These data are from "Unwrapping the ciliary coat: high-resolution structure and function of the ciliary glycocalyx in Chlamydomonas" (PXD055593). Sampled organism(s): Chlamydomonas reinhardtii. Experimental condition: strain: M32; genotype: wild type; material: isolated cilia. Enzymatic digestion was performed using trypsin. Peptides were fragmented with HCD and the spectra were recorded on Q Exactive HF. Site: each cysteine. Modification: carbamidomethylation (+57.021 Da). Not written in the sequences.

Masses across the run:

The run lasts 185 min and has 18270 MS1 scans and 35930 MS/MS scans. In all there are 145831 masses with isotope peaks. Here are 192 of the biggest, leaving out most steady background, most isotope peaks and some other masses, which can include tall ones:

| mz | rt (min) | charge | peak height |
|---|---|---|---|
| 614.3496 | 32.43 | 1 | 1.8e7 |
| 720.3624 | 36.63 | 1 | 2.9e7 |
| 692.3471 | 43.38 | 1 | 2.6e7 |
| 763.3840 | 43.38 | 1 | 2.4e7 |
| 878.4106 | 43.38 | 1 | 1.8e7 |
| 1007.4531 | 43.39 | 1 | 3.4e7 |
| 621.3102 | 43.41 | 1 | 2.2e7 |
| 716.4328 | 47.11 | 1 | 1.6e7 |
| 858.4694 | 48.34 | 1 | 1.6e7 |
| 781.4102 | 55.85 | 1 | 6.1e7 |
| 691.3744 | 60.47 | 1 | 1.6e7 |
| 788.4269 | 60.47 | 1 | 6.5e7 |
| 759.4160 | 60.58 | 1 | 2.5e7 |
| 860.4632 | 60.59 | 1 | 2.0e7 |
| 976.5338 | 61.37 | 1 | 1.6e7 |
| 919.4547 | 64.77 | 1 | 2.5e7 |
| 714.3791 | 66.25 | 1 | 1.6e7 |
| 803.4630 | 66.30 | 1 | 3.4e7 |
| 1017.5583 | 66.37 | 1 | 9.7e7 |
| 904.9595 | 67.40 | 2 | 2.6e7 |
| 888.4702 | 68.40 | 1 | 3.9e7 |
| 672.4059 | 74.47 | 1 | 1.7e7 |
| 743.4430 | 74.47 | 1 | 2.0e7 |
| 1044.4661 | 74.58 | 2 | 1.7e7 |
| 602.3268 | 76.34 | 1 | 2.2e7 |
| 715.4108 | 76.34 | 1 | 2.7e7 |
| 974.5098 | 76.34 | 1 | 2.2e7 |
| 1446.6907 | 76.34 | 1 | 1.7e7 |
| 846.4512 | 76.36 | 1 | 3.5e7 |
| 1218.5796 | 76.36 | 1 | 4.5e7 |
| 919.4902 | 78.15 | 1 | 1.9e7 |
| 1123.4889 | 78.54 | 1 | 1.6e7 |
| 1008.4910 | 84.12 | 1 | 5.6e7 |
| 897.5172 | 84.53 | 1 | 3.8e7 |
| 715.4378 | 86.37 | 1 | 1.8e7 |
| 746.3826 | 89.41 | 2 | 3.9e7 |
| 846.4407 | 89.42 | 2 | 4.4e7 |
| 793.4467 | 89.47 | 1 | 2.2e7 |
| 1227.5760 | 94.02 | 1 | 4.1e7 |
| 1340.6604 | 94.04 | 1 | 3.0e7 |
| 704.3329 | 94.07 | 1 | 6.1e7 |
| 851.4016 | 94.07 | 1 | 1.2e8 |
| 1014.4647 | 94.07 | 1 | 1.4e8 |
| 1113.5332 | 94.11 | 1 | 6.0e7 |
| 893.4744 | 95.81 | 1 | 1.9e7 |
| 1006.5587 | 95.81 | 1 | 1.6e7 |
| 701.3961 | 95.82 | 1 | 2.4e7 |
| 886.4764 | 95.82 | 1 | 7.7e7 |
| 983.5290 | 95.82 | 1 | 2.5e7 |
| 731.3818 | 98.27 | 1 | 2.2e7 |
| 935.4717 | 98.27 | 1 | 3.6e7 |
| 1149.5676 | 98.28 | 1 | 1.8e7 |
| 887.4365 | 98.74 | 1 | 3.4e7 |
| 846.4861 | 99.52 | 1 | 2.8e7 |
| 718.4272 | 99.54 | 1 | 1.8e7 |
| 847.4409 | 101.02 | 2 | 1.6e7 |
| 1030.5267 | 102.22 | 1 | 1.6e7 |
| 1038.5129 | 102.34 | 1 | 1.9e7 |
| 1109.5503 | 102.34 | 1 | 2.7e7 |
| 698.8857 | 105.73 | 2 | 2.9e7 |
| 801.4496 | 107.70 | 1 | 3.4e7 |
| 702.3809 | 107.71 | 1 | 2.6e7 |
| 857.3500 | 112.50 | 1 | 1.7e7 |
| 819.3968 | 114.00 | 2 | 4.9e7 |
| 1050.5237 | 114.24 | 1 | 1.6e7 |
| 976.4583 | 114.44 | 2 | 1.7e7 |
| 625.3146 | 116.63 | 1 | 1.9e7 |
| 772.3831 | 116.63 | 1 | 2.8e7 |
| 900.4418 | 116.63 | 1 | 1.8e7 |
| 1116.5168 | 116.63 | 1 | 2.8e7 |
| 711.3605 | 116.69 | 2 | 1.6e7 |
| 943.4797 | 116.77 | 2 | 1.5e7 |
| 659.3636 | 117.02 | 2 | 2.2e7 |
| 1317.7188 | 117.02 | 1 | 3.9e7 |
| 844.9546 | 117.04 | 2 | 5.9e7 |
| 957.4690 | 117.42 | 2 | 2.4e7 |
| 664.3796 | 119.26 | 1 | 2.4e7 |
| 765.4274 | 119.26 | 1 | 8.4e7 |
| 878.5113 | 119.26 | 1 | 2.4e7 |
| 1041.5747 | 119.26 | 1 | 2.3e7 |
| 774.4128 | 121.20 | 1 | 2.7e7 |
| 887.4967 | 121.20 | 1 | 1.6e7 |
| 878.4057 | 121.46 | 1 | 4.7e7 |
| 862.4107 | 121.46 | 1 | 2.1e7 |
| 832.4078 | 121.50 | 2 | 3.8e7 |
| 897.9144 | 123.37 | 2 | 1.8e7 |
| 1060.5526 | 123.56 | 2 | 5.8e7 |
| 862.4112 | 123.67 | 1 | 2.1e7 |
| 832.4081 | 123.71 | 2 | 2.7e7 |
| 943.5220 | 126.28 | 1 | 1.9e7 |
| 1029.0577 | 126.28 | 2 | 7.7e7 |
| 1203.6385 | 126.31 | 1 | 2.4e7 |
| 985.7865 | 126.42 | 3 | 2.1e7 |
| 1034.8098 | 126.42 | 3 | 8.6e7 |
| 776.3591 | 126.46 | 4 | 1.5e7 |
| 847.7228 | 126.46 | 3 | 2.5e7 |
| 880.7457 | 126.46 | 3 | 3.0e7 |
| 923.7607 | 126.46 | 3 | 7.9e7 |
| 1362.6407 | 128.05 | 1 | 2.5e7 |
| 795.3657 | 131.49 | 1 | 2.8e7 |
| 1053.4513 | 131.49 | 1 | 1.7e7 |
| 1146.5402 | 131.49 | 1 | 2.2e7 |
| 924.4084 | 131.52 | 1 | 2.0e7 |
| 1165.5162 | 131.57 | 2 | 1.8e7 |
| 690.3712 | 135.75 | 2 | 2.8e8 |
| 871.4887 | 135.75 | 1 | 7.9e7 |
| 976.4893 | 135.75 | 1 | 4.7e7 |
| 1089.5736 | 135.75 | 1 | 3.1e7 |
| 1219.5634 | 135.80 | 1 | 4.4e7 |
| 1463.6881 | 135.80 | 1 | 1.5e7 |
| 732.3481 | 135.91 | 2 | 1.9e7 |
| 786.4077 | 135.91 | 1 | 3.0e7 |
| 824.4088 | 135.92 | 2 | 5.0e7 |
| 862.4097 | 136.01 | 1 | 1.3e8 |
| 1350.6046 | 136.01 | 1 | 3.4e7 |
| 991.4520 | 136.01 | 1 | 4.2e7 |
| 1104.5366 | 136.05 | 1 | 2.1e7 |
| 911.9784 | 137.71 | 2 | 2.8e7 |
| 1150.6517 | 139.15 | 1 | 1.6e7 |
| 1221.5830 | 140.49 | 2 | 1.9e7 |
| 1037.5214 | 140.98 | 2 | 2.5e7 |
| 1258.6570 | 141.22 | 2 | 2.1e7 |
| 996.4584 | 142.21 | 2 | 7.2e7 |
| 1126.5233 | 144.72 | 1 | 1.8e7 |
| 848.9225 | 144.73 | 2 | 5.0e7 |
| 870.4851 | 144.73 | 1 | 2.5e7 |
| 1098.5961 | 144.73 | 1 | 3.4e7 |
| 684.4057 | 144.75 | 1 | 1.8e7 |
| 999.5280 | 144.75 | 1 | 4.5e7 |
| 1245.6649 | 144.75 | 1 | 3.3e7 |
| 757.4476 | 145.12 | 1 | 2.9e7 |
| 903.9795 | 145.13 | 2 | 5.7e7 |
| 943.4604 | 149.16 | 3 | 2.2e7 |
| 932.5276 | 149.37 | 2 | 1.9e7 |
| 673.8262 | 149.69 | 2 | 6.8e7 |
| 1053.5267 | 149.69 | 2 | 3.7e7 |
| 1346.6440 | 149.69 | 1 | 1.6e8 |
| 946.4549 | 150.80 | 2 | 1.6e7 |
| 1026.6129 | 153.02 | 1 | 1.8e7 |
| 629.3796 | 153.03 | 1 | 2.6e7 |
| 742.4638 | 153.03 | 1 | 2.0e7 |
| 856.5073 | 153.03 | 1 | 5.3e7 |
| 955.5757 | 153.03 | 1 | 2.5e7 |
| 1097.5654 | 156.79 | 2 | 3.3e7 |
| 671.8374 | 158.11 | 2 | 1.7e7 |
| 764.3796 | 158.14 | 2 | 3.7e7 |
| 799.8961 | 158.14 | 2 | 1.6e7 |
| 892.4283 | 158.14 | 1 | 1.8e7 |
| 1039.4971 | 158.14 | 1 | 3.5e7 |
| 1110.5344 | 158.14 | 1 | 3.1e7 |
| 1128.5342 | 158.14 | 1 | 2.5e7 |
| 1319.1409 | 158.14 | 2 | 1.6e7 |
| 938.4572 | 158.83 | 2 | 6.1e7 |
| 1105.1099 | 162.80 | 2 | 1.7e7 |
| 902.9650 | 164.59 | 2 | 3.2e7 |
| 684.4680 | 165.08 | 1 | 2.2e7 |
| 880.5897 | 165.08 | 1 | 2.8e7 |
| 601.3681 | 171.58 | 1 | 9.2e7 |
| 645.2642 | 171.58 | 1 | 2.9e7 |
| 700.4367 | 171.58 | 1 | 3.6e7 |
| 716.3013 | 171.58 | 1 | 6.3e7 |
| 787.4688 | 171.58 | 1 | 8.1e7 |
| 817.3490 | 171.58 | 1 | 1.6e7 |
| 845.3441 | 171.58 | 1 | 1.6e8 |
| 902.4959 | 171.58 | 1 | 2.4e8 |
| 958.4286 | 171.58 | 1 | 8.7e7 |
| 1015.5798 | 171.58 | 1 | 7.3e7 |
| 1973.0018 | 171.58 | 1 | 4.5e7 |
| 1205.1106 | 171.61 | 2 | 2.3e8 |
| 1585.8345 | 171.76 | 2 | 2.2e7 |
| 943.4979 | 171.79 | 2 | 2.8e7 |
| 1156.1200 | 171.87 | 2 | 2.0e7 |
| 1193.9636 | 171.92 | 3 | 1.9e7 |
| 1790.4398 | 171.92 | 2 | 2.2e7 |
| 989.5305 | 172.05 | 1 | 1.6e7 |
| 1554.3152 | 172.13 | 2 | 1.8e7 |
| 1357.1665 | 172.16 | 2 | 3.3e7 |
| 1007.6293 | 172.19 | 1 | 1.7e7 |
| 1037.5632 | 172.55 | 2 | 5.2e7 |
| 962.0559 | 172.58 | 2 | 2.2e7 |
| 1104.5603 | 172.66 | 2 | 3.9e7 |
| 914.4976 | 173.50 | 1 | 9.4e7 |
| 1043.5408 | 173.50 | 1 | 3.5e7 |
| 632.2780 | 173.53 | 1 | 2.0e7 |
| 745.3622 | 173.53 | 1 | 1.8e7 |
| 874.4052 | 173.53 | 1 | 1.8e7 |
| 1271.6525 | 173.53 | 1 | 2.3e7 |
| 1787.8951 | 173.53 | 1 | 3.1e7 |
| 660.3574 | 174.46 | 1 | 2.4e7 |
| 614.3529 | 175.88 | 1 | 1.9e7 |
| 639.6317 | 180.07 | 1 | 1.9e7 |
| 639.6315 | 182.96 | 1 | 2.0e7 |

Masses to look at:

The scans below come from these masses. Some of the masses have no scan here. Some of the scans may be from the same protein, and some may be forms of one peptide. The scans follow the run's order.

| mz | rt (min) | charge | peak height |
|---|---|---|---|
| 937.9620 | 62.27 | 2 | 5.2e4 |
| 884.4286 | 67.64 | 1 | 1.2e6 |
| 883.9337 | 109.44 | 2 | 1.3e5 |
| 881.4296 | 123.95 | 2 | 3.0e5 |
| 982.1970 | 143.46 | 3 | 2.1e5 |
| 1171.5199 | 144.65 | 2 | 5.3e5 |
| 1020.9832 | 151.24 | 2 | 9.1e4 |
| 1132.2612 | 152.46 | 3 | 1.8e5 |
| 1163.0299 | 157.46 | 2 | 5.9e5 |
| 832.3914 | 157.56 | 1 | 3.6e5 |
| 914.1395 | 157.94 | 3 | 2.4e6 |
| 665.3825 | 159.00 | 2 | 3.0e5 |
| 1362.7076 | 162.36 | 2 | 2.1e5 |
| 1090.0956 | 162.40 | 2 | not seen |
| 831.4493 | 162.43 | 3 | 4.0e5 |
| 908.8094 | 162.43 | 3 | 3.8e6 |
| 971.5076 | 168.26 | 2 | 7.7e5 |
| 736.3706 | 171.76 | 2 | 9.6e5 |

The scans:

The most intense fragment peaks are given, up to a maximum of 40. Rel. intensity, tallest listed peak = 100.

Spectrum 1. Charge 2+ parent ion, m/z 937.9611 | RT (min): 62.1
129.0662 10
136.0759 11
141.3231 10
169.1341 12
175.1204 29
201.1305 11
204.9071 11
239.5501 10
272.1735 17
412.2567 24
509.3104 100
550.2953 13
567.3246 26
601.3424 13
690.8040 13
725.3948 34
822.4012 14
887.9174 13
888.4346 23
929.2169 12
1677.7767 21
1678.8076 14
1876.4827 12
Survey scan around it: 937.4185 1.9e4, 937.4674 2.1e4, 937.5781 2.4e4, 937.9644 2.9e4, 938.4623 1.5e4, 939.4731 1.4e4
What it could be:
1. VPPSGGAGGEAGPDSAPPTPR as its M+1 isotope - 90%
Protein: Uncharacterized protein (CHLRE_06g305251v5, A0A2K3DR91)
Labelled peaks: 169.13 [a2]; 175.12 [y1]; 272.17 [y2]; 550.30 [y5-NH3]; 567.32 [y5]; 725.39 [y7]; 822.40 [y8-H2O]; 887.92 [y20++]; 1677.78 [y19]

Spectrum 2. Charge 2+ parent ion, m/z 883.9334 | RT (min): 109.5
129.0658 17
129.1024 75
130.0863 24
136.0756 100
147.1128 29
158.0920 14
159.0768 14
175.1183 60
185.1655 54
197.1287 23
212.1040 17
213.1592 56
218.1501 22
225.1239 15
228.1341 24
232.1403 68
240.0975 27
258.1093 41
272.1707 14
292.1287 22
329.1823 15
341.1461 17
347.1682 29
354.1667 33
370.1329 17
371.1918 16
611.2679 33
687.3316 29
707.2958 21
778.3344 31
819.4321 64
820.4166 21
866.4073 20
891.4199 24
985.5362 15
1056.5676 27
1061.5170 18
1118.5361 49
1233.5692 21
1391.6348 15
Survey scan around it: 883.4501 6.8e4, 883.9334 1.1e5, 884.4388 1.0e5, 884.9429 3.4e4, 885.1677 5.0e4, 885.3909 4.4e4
What it could be:
1. VLYSADGGLLASASDDGR - 99%
Protein: Uncharacterized protein (CHLRE_06g305251v5, A0A2K3DR91)
Labelled peaks: 136.08 [immonium Y]; 158.09 [y1-NH3]; 159.08 [internal SA]; 175.12 [y1]; 185.17 [a2]; 213.16 [b2]; 228.13 [internal GGL]; 232.14 [y2]; 347.17 [y3]; 707.30 [y7]; 778.33 [y8]; 891.42 [y9]; 1061.52 [y11]; 1118.54 [y12]; 1233.57 [y13]; 1391.63 [y15]

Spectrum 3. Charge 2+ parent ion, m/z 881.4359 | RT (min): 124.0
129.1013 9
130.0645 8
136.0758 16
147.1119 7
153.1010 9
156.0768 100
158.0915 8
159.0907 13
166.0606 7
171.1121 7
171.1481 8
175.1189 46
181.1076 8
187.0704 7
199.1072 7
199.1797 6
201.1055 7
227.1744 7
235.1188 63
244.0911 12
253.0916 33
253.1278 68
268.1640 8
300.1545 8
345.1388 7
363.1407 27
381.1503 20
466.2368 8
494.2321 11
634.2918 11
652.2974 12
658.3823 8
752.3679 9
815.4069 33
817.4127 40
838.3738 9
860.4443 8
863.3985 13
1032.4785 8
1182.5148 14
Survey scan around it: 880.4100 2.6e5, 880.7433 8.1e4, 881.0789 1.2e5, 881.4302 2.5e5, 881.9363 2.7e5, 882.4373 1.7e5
What it could be:
1. HDQLSAWTAGDIITPH - 99%
Protein: Dynein alpha chain, flagellar outer arm (ODA11, Q39610)
Labelled peaks: 156.08 [y1]; 159.09 [immonium W]; 171.11 [internal TP-CO]; 199.11 [internal TP]; 199.18 [internal II-CO]; 227.17 [internal II]; 235.12 [y2-H2O]; 244.09 [internal DQ]; 253.09 [b2]; 253.13 [y2]; 345.14 [internal TAGD]; 363.14 [b3-H2O]; 381.15 [b3]; 466.24 [a4]; 494.23 [b4]; 634.29 [b6-H2O]; 652.30 [b6]; 838.37 [b7]; 1182.51 [b11]

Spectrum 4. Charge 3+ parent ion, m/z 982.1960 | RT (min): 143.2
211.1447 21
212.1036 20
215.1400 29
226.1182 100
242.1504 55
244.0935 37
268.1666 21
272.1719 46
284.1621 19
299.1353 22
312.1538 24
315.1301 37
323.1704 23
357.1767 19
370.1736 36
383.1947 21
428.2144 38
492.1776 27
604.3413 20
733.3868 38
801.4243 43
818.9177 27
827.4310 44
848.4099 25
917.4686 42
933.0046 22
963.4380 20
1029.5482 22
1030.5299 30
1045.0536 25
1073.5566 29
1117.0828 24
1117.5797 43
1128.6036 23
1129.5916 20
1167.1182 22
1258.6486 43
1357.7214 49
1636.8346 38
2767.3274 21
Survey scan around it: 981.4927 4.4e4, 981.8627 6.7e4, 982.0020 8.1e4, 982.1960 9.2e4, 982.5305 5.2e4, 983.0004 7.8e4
What it could be:
1. ADAGLLAVSGPQPLPPGAVIRDDEATISGR as its M+1 isotope - 90%
Protein: Uncharacterized protein (CHLRE_06g305251v5, A0A2K3DR91)
Labelled peaks: 226.12 [internal PGA]; 242.15 [internal AGL]; 244.09 [internal DAG]; 315.13 [b4]; 323.17 [internal PQP]; 357.18 [internal DAGL]; 370.17 [internal SGPQ]; 428.21 [b5]; 604.34 [y6]; 733.39 [y7]; 818.92 [y16-NH3++]; 827.43 [y16++]; 848.41 [y8]; 963.44 [y9]; 1045.05 [y20++]; 1073.56 [y21++]; 1117.08 [y22++]; 1117.58 [y22++ isotope]; 1636.83 [y16-NH3]

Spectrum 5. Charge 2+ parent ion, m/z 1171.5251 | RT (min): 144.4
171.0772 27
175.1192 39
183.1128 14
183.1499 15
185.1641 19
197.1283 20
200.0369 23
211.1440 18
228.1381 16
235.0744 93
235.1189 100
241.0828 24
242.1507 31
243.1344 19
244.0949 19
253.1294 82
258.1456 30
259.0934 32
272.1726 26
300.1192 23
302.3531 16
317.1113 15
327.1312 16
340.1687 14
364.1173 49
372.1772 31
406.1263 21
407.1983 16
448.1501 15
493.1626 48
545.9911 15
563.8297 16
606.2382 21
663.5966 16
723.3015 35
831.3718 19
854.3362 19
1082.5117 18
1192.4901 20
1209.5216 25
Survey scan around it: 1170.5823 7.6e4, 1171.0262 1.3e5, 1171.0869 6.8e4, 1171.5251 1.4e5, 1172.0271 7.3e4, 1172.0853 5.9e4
What it could be:
1. SM[+15.9949]EELQLGLDGALNMSDNMEK as its M+1 isotope - 85%
2. other - 15%
Protein: Dynein alpha chain, flagellar outer arm (ODA11, Q39610)
Labelled peaks: 171.08 [b2-CH4SO]; 235.07 [b2]; 242.15 [internal GAL]; 244.09 [internal DGA]; 258.15 [y2-H2O]; 300.12 [b3-CH4SO]; 317.11 [internal SDN]; 364.12 [b3]; 372.18 [internal EEL]; 406.13 [internal M[+15.9949]EE]; 407.20 [y3]; 448.15 [internal NMSD]; 493.16 [b4]; 606.24 [b5]; 723.30 [y6]; 854.34 [y7]; 1192.49 [y11-NH3]; 1209.52 [y11]

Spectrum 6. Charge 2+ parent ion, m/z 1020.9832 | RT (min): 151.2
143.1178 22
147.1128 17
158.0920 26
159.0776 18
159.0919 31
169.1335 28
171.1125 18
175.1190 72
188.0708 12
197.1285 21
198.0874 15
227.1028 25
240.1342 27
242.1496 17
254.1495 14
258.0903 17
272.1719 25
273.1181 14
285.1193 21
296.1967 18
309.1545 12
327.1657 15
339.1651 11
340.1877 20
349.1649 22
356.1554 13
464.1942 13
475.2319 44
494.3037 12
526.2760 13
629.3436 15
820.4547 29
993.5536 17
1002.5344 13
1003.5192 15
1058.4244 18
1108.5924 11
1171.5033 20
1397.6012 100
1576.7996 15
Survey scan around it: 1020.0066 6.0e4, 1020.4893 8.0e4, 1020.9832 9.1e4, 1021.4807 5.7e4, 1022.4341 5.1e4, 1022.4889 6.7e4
What it could be:
1. GIASNTVPELWMSCMSTR as its M+1 isotope - 65%
2. GIASN[+0.9840]TVPELWMSCMSTR - 5%
3. other - 30%
The 1 Da shift has two readings: isotope or deamidation.
Protein: Dynein alpha chain, flagellar outer arm (ODA11, Q39610), if the peptide is right
Labelled peaks for the first candidate: 143.12 [a2]; 158.09 [y1-NH3]; 159.09 [immonium W]; 171.11 [b2]; 175.12 [y1]; 242.15 [b3]; 273.12 [internal ASN]; 340.19 [internal PEL]; 1058.42 [y8]; 1171.50 [y9]; 1397.60 [y11]

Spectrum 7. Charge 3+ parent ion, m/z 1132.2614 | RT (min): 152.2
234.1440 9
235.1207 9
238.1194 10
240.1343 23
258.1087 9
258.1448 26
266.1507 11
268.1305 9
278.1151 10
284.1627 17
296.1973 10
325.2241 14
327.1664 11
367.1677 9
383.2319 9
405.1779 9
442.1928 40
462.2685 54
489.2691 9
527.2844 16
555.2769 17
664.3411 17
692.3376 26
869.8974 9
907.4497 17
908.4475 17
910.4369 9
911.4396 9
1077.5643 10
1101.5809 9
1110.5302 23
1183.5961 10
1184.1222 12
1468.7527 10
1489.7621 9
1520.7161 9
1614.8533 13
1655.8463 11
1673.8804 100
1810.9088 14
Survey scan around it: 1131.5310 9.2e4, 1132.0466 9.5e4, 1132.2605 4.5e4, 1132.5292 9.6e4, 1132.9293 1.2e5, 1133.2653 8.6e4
What it could be:
1. VGTLGGYSPVVPTQDLHPSGELLAVGSSVDSTVR - 60%
2. other - 40%
Protein: Uncharacterized protein (CHLRE_06g305251v5, A0A2K3DR91), if the peptide is right
Labelled peaks: 240.13 [b3-H2O]; 258.14 [b3]; 266.15 [internal SPV-H2O]; 278.12 [internal GGY]; 284.16 [internal SPV]; 296.20 [internal PVV]; 327.17 [internal PTQ]; 383.23 [internal SPVV]; 405.18 [internal GYSP]; 442.19 [internal PTQD]; 462.27 [y4]; 555.28 [internal PTQDL]; 692.34 [internal PTQDLH]; 907.45 [y9]; 908.45 [y9 isotope]; 1077.56 [y11]; 1489.76 [y15]; 1655.85 [y17-H2O]; 1673.88 [y17]; 1810.91 [y18]

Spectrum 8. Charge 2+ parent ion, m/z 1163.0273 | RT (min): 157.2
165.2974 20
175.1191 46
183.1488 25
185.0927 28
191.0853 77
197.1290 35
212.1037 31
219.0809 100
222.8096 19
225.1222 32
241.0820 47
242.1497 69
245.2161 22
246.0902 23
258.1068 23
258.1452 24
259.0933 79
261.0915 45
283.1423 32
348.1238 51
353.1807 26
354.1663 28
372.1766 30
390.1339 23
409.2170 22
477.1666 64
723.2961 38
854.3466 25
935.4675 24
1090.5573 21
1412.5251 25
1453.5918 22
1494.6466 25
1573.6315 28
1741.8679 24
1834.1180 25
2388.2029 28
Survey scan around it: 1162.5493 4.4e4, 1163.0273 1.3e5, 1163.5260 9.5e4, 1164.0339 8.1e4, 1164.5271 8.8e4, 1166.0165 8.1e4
What it could be:
1. SMEELQLGLDGALNMSDNMEK - 90%
Protein: Dynein alpha chain, flagellar outer arm (ODA11, Q39610)
Labelled peaks: 191.09 [a2]; 219.08 [b2]; 242.15 [internal GAL]; 258.15 [y2-H2O]; 348.12 [b3]; 354.17 [internal EEL-H2O]; 372.18 [internal EEL]; 390.13 [internal MEE]; 477.17 [b4]; 723.30 [y6]; 854.35 [y7]; 1494.65 [y14]

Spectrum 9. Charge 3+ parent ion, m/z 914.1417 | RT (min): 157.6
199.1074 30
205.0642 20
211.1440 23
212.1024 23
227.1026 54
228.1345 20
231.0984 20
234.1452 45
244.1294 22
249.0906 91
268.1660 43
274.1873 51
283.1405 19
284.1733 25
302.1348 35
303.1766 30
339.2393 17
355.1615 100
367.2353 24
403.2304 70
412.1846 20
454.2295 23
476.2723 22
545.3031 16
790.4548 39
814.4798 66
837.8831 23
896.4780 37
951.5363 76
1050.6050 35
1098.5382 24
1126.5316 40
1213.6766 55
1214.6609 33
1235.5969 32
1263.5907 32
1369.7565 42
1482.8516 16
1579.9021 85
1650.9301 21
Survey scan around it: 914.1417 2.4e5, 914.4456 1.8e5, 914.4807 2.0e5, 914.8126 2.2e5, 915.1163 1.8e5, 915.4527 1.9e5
What it could be:
1. M[+15.9949]TSPEQVTEAAPLGVYVHGLVLEGAR - 90%
Protein: Dynein alpha chain, flagellar outer arm (ODA11, Q39610)
Labelled peaks: 199.11 [internal PE-CO]; 211.14 [internal PL]; 227.10 [internal PE]; 228.13 [internal QV]; 231.10 [internal TE]; 249.09 [b2]; 268.17 [internal PLG]; 302.13 [internal TEA]; 303.18 [y3]; 355.16 [internal PEQ]; 367.24 [internal PLGV]; 454.23 [internal PEQV]; 476.27 [y9++]; 545.30 [y5]; 790.45 [y15++]; 814.48 [y8]; 951.54 [y9]; 1050.61 [y10]; 1213.68 [y11]; 1369.76 [y13]; 1482.85 [y14]; 1579.90 [y15]; 1650.93 [y16]

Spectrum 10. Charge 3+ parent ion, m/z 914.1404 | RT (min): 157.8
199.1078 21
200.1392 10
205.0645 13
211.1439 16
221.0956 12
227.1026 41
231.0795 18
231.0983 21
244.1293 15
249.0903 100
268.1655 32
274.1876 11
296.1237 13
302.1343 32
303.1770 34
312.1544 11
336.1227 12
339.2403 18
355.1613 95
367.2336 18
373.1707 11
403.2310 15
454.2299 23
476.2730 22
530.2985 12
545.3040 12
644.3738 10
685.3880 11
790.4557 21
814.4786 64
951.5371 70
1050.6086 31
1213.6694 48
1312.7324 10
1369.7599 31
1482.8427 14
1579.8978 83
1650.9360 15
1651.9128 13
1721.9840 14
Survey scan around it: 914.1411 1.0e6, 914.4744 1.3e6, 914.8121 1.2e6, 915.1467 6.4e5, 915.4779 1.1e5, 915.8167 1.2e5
Same precursor as scan 9 and at about the same time. The peaks in common include scan 9's y9++, y10, y11, y13, y14, y15, y15++ and y16.
What it could be:
1. M[+15.9949]TSPEQVTEAAPLGVYVHGLVLEGAR - 99%
Protein: Dynein alpha chain, flagellar outer arm (ODA11, Q39610)
Labelled peaks: 199.11 [internal PE-CO]; 211.14 [internal PL]; 221.10 [a2]; 227.10 [internal PE]; 231.08 [b2-H2O]; 231.10 [internal TE]; 249.09 [b2]; 268.17 [internal PLG]; 302.13 [internal TEA]; 303.18 [y3]; 336.12 [b3]; 355.16 [internal PEQ]; 367.23 [internal PLGV]; 373.17 [internal TEAA]; 454.23 [internal PEQV]; 476.27 [y9++]; 530.30 [internal PLGVY]; 545.30 [y5]; 644.37 [y6]; 685.39 [y13++]; 790.46 [y15++]; 814.48 [y8]; 951.54 [y9]; 1050.61 [y10]; 1213.67 [y11]; 1312.73 [y12]; 1369.76 [y13]; 1482.84 [y14]; 1579.90 [y15]; 1650.94 [y16]; 1721.98 [y17]

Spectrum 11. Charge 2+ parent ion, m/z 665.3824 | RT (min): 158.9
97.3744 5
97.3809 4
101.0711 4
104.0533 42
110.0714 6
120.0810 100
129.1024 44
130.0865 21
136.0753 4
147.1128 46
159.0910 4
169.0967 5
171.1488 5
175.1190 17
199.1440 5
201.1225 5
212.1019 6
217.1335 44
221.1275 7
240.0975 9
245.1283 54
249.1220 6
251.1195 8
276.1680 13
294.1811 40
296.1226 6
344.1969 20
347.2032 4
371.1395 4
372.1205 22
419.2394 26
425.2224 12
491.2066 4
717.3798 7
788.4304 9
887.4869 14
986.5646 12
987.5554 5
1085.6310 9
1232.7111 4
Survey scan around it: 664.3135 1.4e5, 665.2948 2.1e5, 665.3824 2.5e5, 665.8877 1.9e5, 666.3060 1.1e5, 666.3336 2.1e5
What it could be:
1. PFVVVALQEATR - 99%
Protein: Dynein alpha chain, flagellar outer arm (ODA11, Q39610)
Labelled peaks: 101.07 [immonium Q]; 120.08 [immonium F]; 171.15 [internal VV-CO]; 175.12 [y1]; 199.14 [internal VV]; 217.13 [a2]; 245.13 [b2]; 276.17 [y2]; 344.20 [b3]; 347.20 [y3]; 717.38 [y6]; 788.43 [y7]; 887.49 [y8]; 986.56 [y9]; 1085.63 [y10]; 1232.71 [y11]

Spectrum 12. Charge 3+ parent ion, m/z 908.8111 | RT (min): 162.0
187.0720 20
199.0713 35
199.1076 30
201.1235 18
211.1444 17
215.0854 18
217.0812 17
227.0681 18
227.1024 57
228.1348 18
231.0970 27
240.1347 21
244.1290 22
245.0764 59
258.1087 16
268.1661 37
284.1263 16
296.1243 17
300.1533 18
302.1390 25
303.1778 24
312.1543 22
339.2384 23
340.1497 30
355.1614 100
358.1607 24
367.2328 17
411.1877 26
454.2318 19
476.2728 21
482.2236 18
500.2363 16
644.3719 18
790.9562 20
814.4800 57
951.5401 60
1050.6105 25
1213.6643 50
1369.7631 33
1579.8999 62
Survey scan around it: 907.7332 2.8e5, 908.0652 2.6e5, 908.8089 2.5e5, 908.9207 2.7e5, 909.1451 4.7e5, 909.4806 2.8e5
Relative to scan 10, this peptide measures about 15.99 Da lighter. Recurring here: that scan's y6, y8, y9, y9++, y10, y11, y13 and y15.
What it could be:
1. MTSPEQVTEAAPLGVYVHGLVLEGAR - 90%
Protein: Dynein alpha chain, flagellar outer arm (ODA11, Q39610)
Labelled peaks: 215.09 [b2-H2O]; 240.13 [internal AAP]; 258.11 [internal EGA]; 268.17 [internal PLG]; 300.15 [internal LEG]; 303.18 [y3]; 355.16 [internal PEQ]; 367.23 [internal PLGV]; 454.23 [internal PEQV]; 476.27 [y9++]; 644.37 [y6]; 814.48 [y8]; 951.54 [y9]; 1050.61 [y10]; 1213.66 [y11]; 1369.76 [y13]; 1579.90 [y15]

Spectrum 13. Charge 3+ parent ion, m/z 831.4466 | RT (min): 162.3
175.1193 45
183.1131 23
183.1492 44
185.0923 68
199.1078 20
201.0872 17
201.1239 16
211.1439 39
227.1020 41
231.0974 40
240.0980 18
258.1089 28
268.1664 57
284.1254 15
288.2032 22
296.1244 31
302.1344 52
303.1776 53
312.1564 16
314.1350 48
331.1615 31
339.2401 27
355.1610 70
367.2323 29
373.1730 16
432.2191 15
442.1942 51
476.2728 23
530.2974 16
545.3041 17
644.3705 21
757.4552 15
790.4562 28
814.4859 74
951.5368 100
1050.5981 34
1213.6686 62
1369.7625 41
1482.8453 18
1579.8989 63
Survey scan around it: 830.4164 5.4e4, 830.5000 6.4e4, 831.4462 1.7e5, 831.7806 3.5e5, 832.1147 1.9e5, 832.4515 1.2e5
Against scan 12, the neutral mass is about 232.09 Da lighter. The two peak together, so the shorter may have broken off the longer in the ion source. The peaks in common include scan 12's y6, y8, y9, y9++, y10, y11, y13 and y15.
What it could be:
1. SPEQVTEAAPLGVYVHGLVLEGAR - 99%
Protein: Dynein alpha chain, flagellar outer arm (ODA11, Q39610)
Labelled peaks: 175.12 [y1]; 183.11 [internal VT-H2O]; 183.15 [internal PL-CO]; 185.09 [b2]; 199.11 [internal PE-CO]; 201.09 [internal EA]; 201.12 [internal VT]; 211.14 [internal PL]; 227.10 [internal PE]; 231.10 [internal TE]; 240.10 [internal EQ-H2O]; 258.11 [internal EQ]; 268.17 [internal PLG]; 284.13 [internal TEA-H2O]; 296.12 [b3-H2O]; 302.13 [internal TEA]; 303.18 [y3]; 314.14 [b3]; 355.16 [internal PEQ]; 367.23 [internal PLGV]; 373.17 [internal TEAA]; 432.22 [y4]; 442.19 [b4]; 476.27 [y9++]; 530.30 [internal PLGVY]; 545.30 [y5]; 644.37 [y6]; 757.46 [y7]; 790.46 [y15++]; 814.49 [y8]; 951.54 [y9]; 1050.60 [y10]; 1213.67 [y11]; 1369.76 [y13]; 1482.85 [y14]; 1579.90 [y15]

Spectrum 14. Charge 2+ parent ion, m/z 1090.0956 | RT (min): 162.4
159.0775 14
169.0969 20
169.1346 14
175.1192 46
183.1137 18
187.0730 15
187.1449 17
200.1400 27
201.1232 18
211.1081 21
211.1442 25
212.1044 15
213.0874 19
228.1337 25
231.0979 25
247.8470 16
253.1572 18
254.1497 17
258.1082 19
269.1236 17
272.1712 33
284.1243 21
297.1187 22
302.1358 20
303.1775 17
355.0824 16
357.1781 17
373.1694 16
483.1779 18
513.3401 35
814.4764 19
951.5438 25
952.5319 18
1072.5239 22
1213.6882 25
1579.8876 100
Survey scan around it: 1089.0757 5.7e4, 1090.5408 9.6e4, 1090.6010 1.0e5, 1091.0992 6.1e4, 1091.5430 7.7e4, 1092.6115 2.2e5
Compared with scan 13, the neutral mass is about 313.14 Da lighter. Shared peaks include that scan's y1, y3, y8, y9 and y15.
What it could be:
1. QVTEAAPLGVYVHGLVLEGAR - 90%
Protein: Dynein alpha chain, flagellar outer arm (ODA11, Q39610)
Labelled peaks: 175.12 [y1]; 200.14 [a2]; 211.11 [b2-NH3]; 228.13 [b2]; 258.11 [internal EGA]; 284.12 [internal TEA-H2O]; 302.14 [internal TEA]; 303.18 [y3]; 373.17 [internal TEAA]; 814.48 [y8]; 951.54 [y9]; 1579.89 [y15]

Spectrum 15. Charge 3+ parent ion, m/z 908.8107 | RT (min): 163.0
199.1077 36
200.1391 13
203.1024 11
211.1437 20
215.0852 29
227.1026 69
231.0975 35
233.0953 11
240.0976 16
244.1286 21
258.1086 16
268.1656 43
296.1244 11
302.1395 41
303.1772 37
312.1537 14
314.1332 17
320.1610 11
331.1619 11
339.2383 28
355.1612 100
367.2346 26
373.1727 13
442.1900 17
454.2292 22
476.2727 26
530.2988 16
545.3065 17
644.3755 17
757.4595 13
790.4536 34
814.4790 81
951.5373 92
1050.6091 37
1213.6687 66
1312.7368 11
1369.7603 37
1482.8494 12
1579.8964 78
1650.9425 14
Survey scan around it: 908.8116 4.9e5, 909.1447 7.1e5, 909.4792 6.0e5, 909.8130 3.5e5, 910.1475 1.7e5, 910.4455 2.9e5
The same precursor as scan 12. Recurring here: that scan's y6, y8, y9, y9++, y10, y11, y13 and y15.
What it could be:
1. MTSPEQVTEAAPLGVYVHGLVLEGAR - 99%
Protein: Dynein alpha chain, flagellar outer arm (ODA11, Q39610)
Labelled peaks: 199.11 [internal PE-CO]; 203.10 [internal TE-CO]; 211.14 [internal PL]; 215.09 [b2-H2O]; 227.10 [internal PE]; 231.10 [internal TE]; 233.10 [b2]; 240.10 [internal EQ-H2O]; 258.11 [internal EQ]; 268.17 [internal PLG]; 296.12 [internal SPE-H2O]; 303.18 [y3]; 314.13 [internal SPE]; 320.16 [internal GVY]; 355.16 [internal PEQ]; 367.23 [internal PLGV]; 373.17 [internal TEAA]; 454.23 [internal PEQV]; 476.27 [y9++]; 530.30 [internal PLGVY]; 545.31 [y5]; 644.38 [y6]; 757.46 [y7]; 790.45 [y15++]; 814.48 [y8]; 951.54 [y9]; 1050.61 [y10]; 1213.67 [y11]; 1312.74 [y12]; 1369.76 [y13]; 1482.85 [y14]; 1579.90 [y15]; 1650.94 [y16]

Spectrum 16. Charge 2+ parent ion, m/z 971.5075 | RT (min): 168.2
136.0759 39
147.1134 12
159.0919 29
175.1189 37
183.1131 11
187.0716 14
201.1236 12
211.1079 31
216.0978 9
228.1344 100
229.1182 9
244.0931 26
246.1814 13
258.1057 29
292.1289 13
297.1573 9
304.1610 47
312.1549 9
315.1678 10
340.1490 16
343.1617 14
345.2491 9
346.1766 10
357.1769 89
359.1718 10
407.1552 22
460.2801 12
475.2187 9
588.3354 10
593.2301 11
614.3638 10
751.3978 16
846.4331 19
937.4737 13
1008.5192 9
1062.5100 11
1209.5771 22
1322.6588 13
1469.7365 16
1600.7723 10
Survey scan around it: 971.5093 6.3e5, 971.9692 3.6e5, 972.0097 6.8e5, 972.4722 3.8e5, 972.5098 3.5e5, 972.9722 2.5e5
What it could be:
1. VQEVYTLTAWYQDVVK - 99%
Protein: Dynein alpha chain, flagellar outer arm (ODA11, Q39610)
Labelled peaks: 136.08 [immonium Y]; 147.11 [y1]; 159.09 [immonium W]; 201.12 [internal EV-CO]; 211.11 [b2-NH3]; 216.10 [internal QD-CO]; 228.13 [b2]; 229.12 [internal EV]; 244.09 [internal QD]; 246.18 [y2]; 292.13 [internal YQ]; 340.15 [b3-NH3]; 343.16 [internal QDV]; 345.25 [y3]; 357.18 [b3]; 359.17 [internal TAW]; 407.16 [internal YQD]; 460.28 [y4]; 588.34 [y5]; 751.40 [y6]; 937.47 [y7]; 1008.52 [y8]; 1469.74 [y12-NH3]

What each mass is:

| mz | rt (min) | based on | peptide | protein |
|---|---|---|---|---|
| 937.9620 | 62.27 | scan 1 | VPPSGGAGGEAGPDSAPPTPR as its M+1 isotope | Uncharacterized protein (A0A2K3DR91) |
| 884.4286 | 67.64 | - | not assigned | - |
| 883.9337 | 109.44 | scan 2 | VLYSADGGLLASASDDGR | Uncharacterized protein (A0A2K3DR91) |
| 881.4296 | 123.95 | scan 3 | HDQLSAWTAGDIITPH | ODA11 |
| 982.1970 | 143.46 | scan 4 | ADAGLLAVSGPQPLPPGAVIRDDEATISGR as its M+1 isotope | Uncharacterized protein (A0A2K3DR91) |
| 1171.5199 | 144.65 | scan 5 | SM[+15.9949]EELQLGLDGALNMSDNMEK as its M+1 isotope | ODA11 |
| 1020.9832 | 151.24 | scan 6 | GIASNTVPELWMSCMSTR as its M+1 isotope (uncertain) | ODA11, if the peptide is right |
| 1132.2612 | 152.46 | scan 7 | VGTLGGYSPVVPTQDLHPSGELLAVGSSVDSTVR (uncertain) | Uncharacterized protein (A0A2K3DR91), if the peptide is right |
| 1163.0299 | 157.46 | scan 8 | SMEELQLGLDGALNMSDNMEK | ODA11 |
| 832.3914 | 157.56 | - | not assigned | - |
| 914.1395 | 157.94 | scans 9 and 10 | M[+15.9949]TSPEQVTEAAPLGVYVHGLVLEGAR | ODA11 |
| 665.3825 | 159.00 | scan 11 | PFVVVALQEATR | ODA11 |
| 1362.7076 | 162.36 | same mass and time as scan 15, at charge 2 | MTSPEQVTEAAPLGVYVHGLVLEGAR | ODA11 |
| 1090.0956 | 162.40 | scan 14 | QVTEAAPLGVYVHGLVLEGAR | ODA11 |
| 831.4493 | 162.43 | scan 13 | SPEQVTEAAPLGVYVHGLVLEGAR | ODA11 |
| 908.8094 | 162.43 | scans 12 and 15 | MTSPEQVTEAAPLGVYVHGLVLEGAR | ODA11 |
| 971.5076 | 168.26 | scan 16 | VQEVYTLTAWYQDVVK | ODA11 |
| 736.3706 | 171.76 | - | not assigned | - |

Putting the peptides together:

- Scans 1, 2 and 4: 3 peptides of Uncharacterized protein (CHLRE_06g305251v5, A0A2K3DR91). These scans cover residues 815-835, 1219-1248 and 1301-1318 of its 1808 residues. Scan 7 may belong here too.
- Scans 3, 5, 8, 9, 10, 11, 12, 13, 14, 15 and 16: 7 peptides of Dynein alpha chain, flagellar outer arm (ODA11, Q39610). These scans cover residues 4251-4262, 4273-4293, 4315-4330, 4332-4347 and 4388-4413 of its 4499 residues. Scan 6 may belong here too.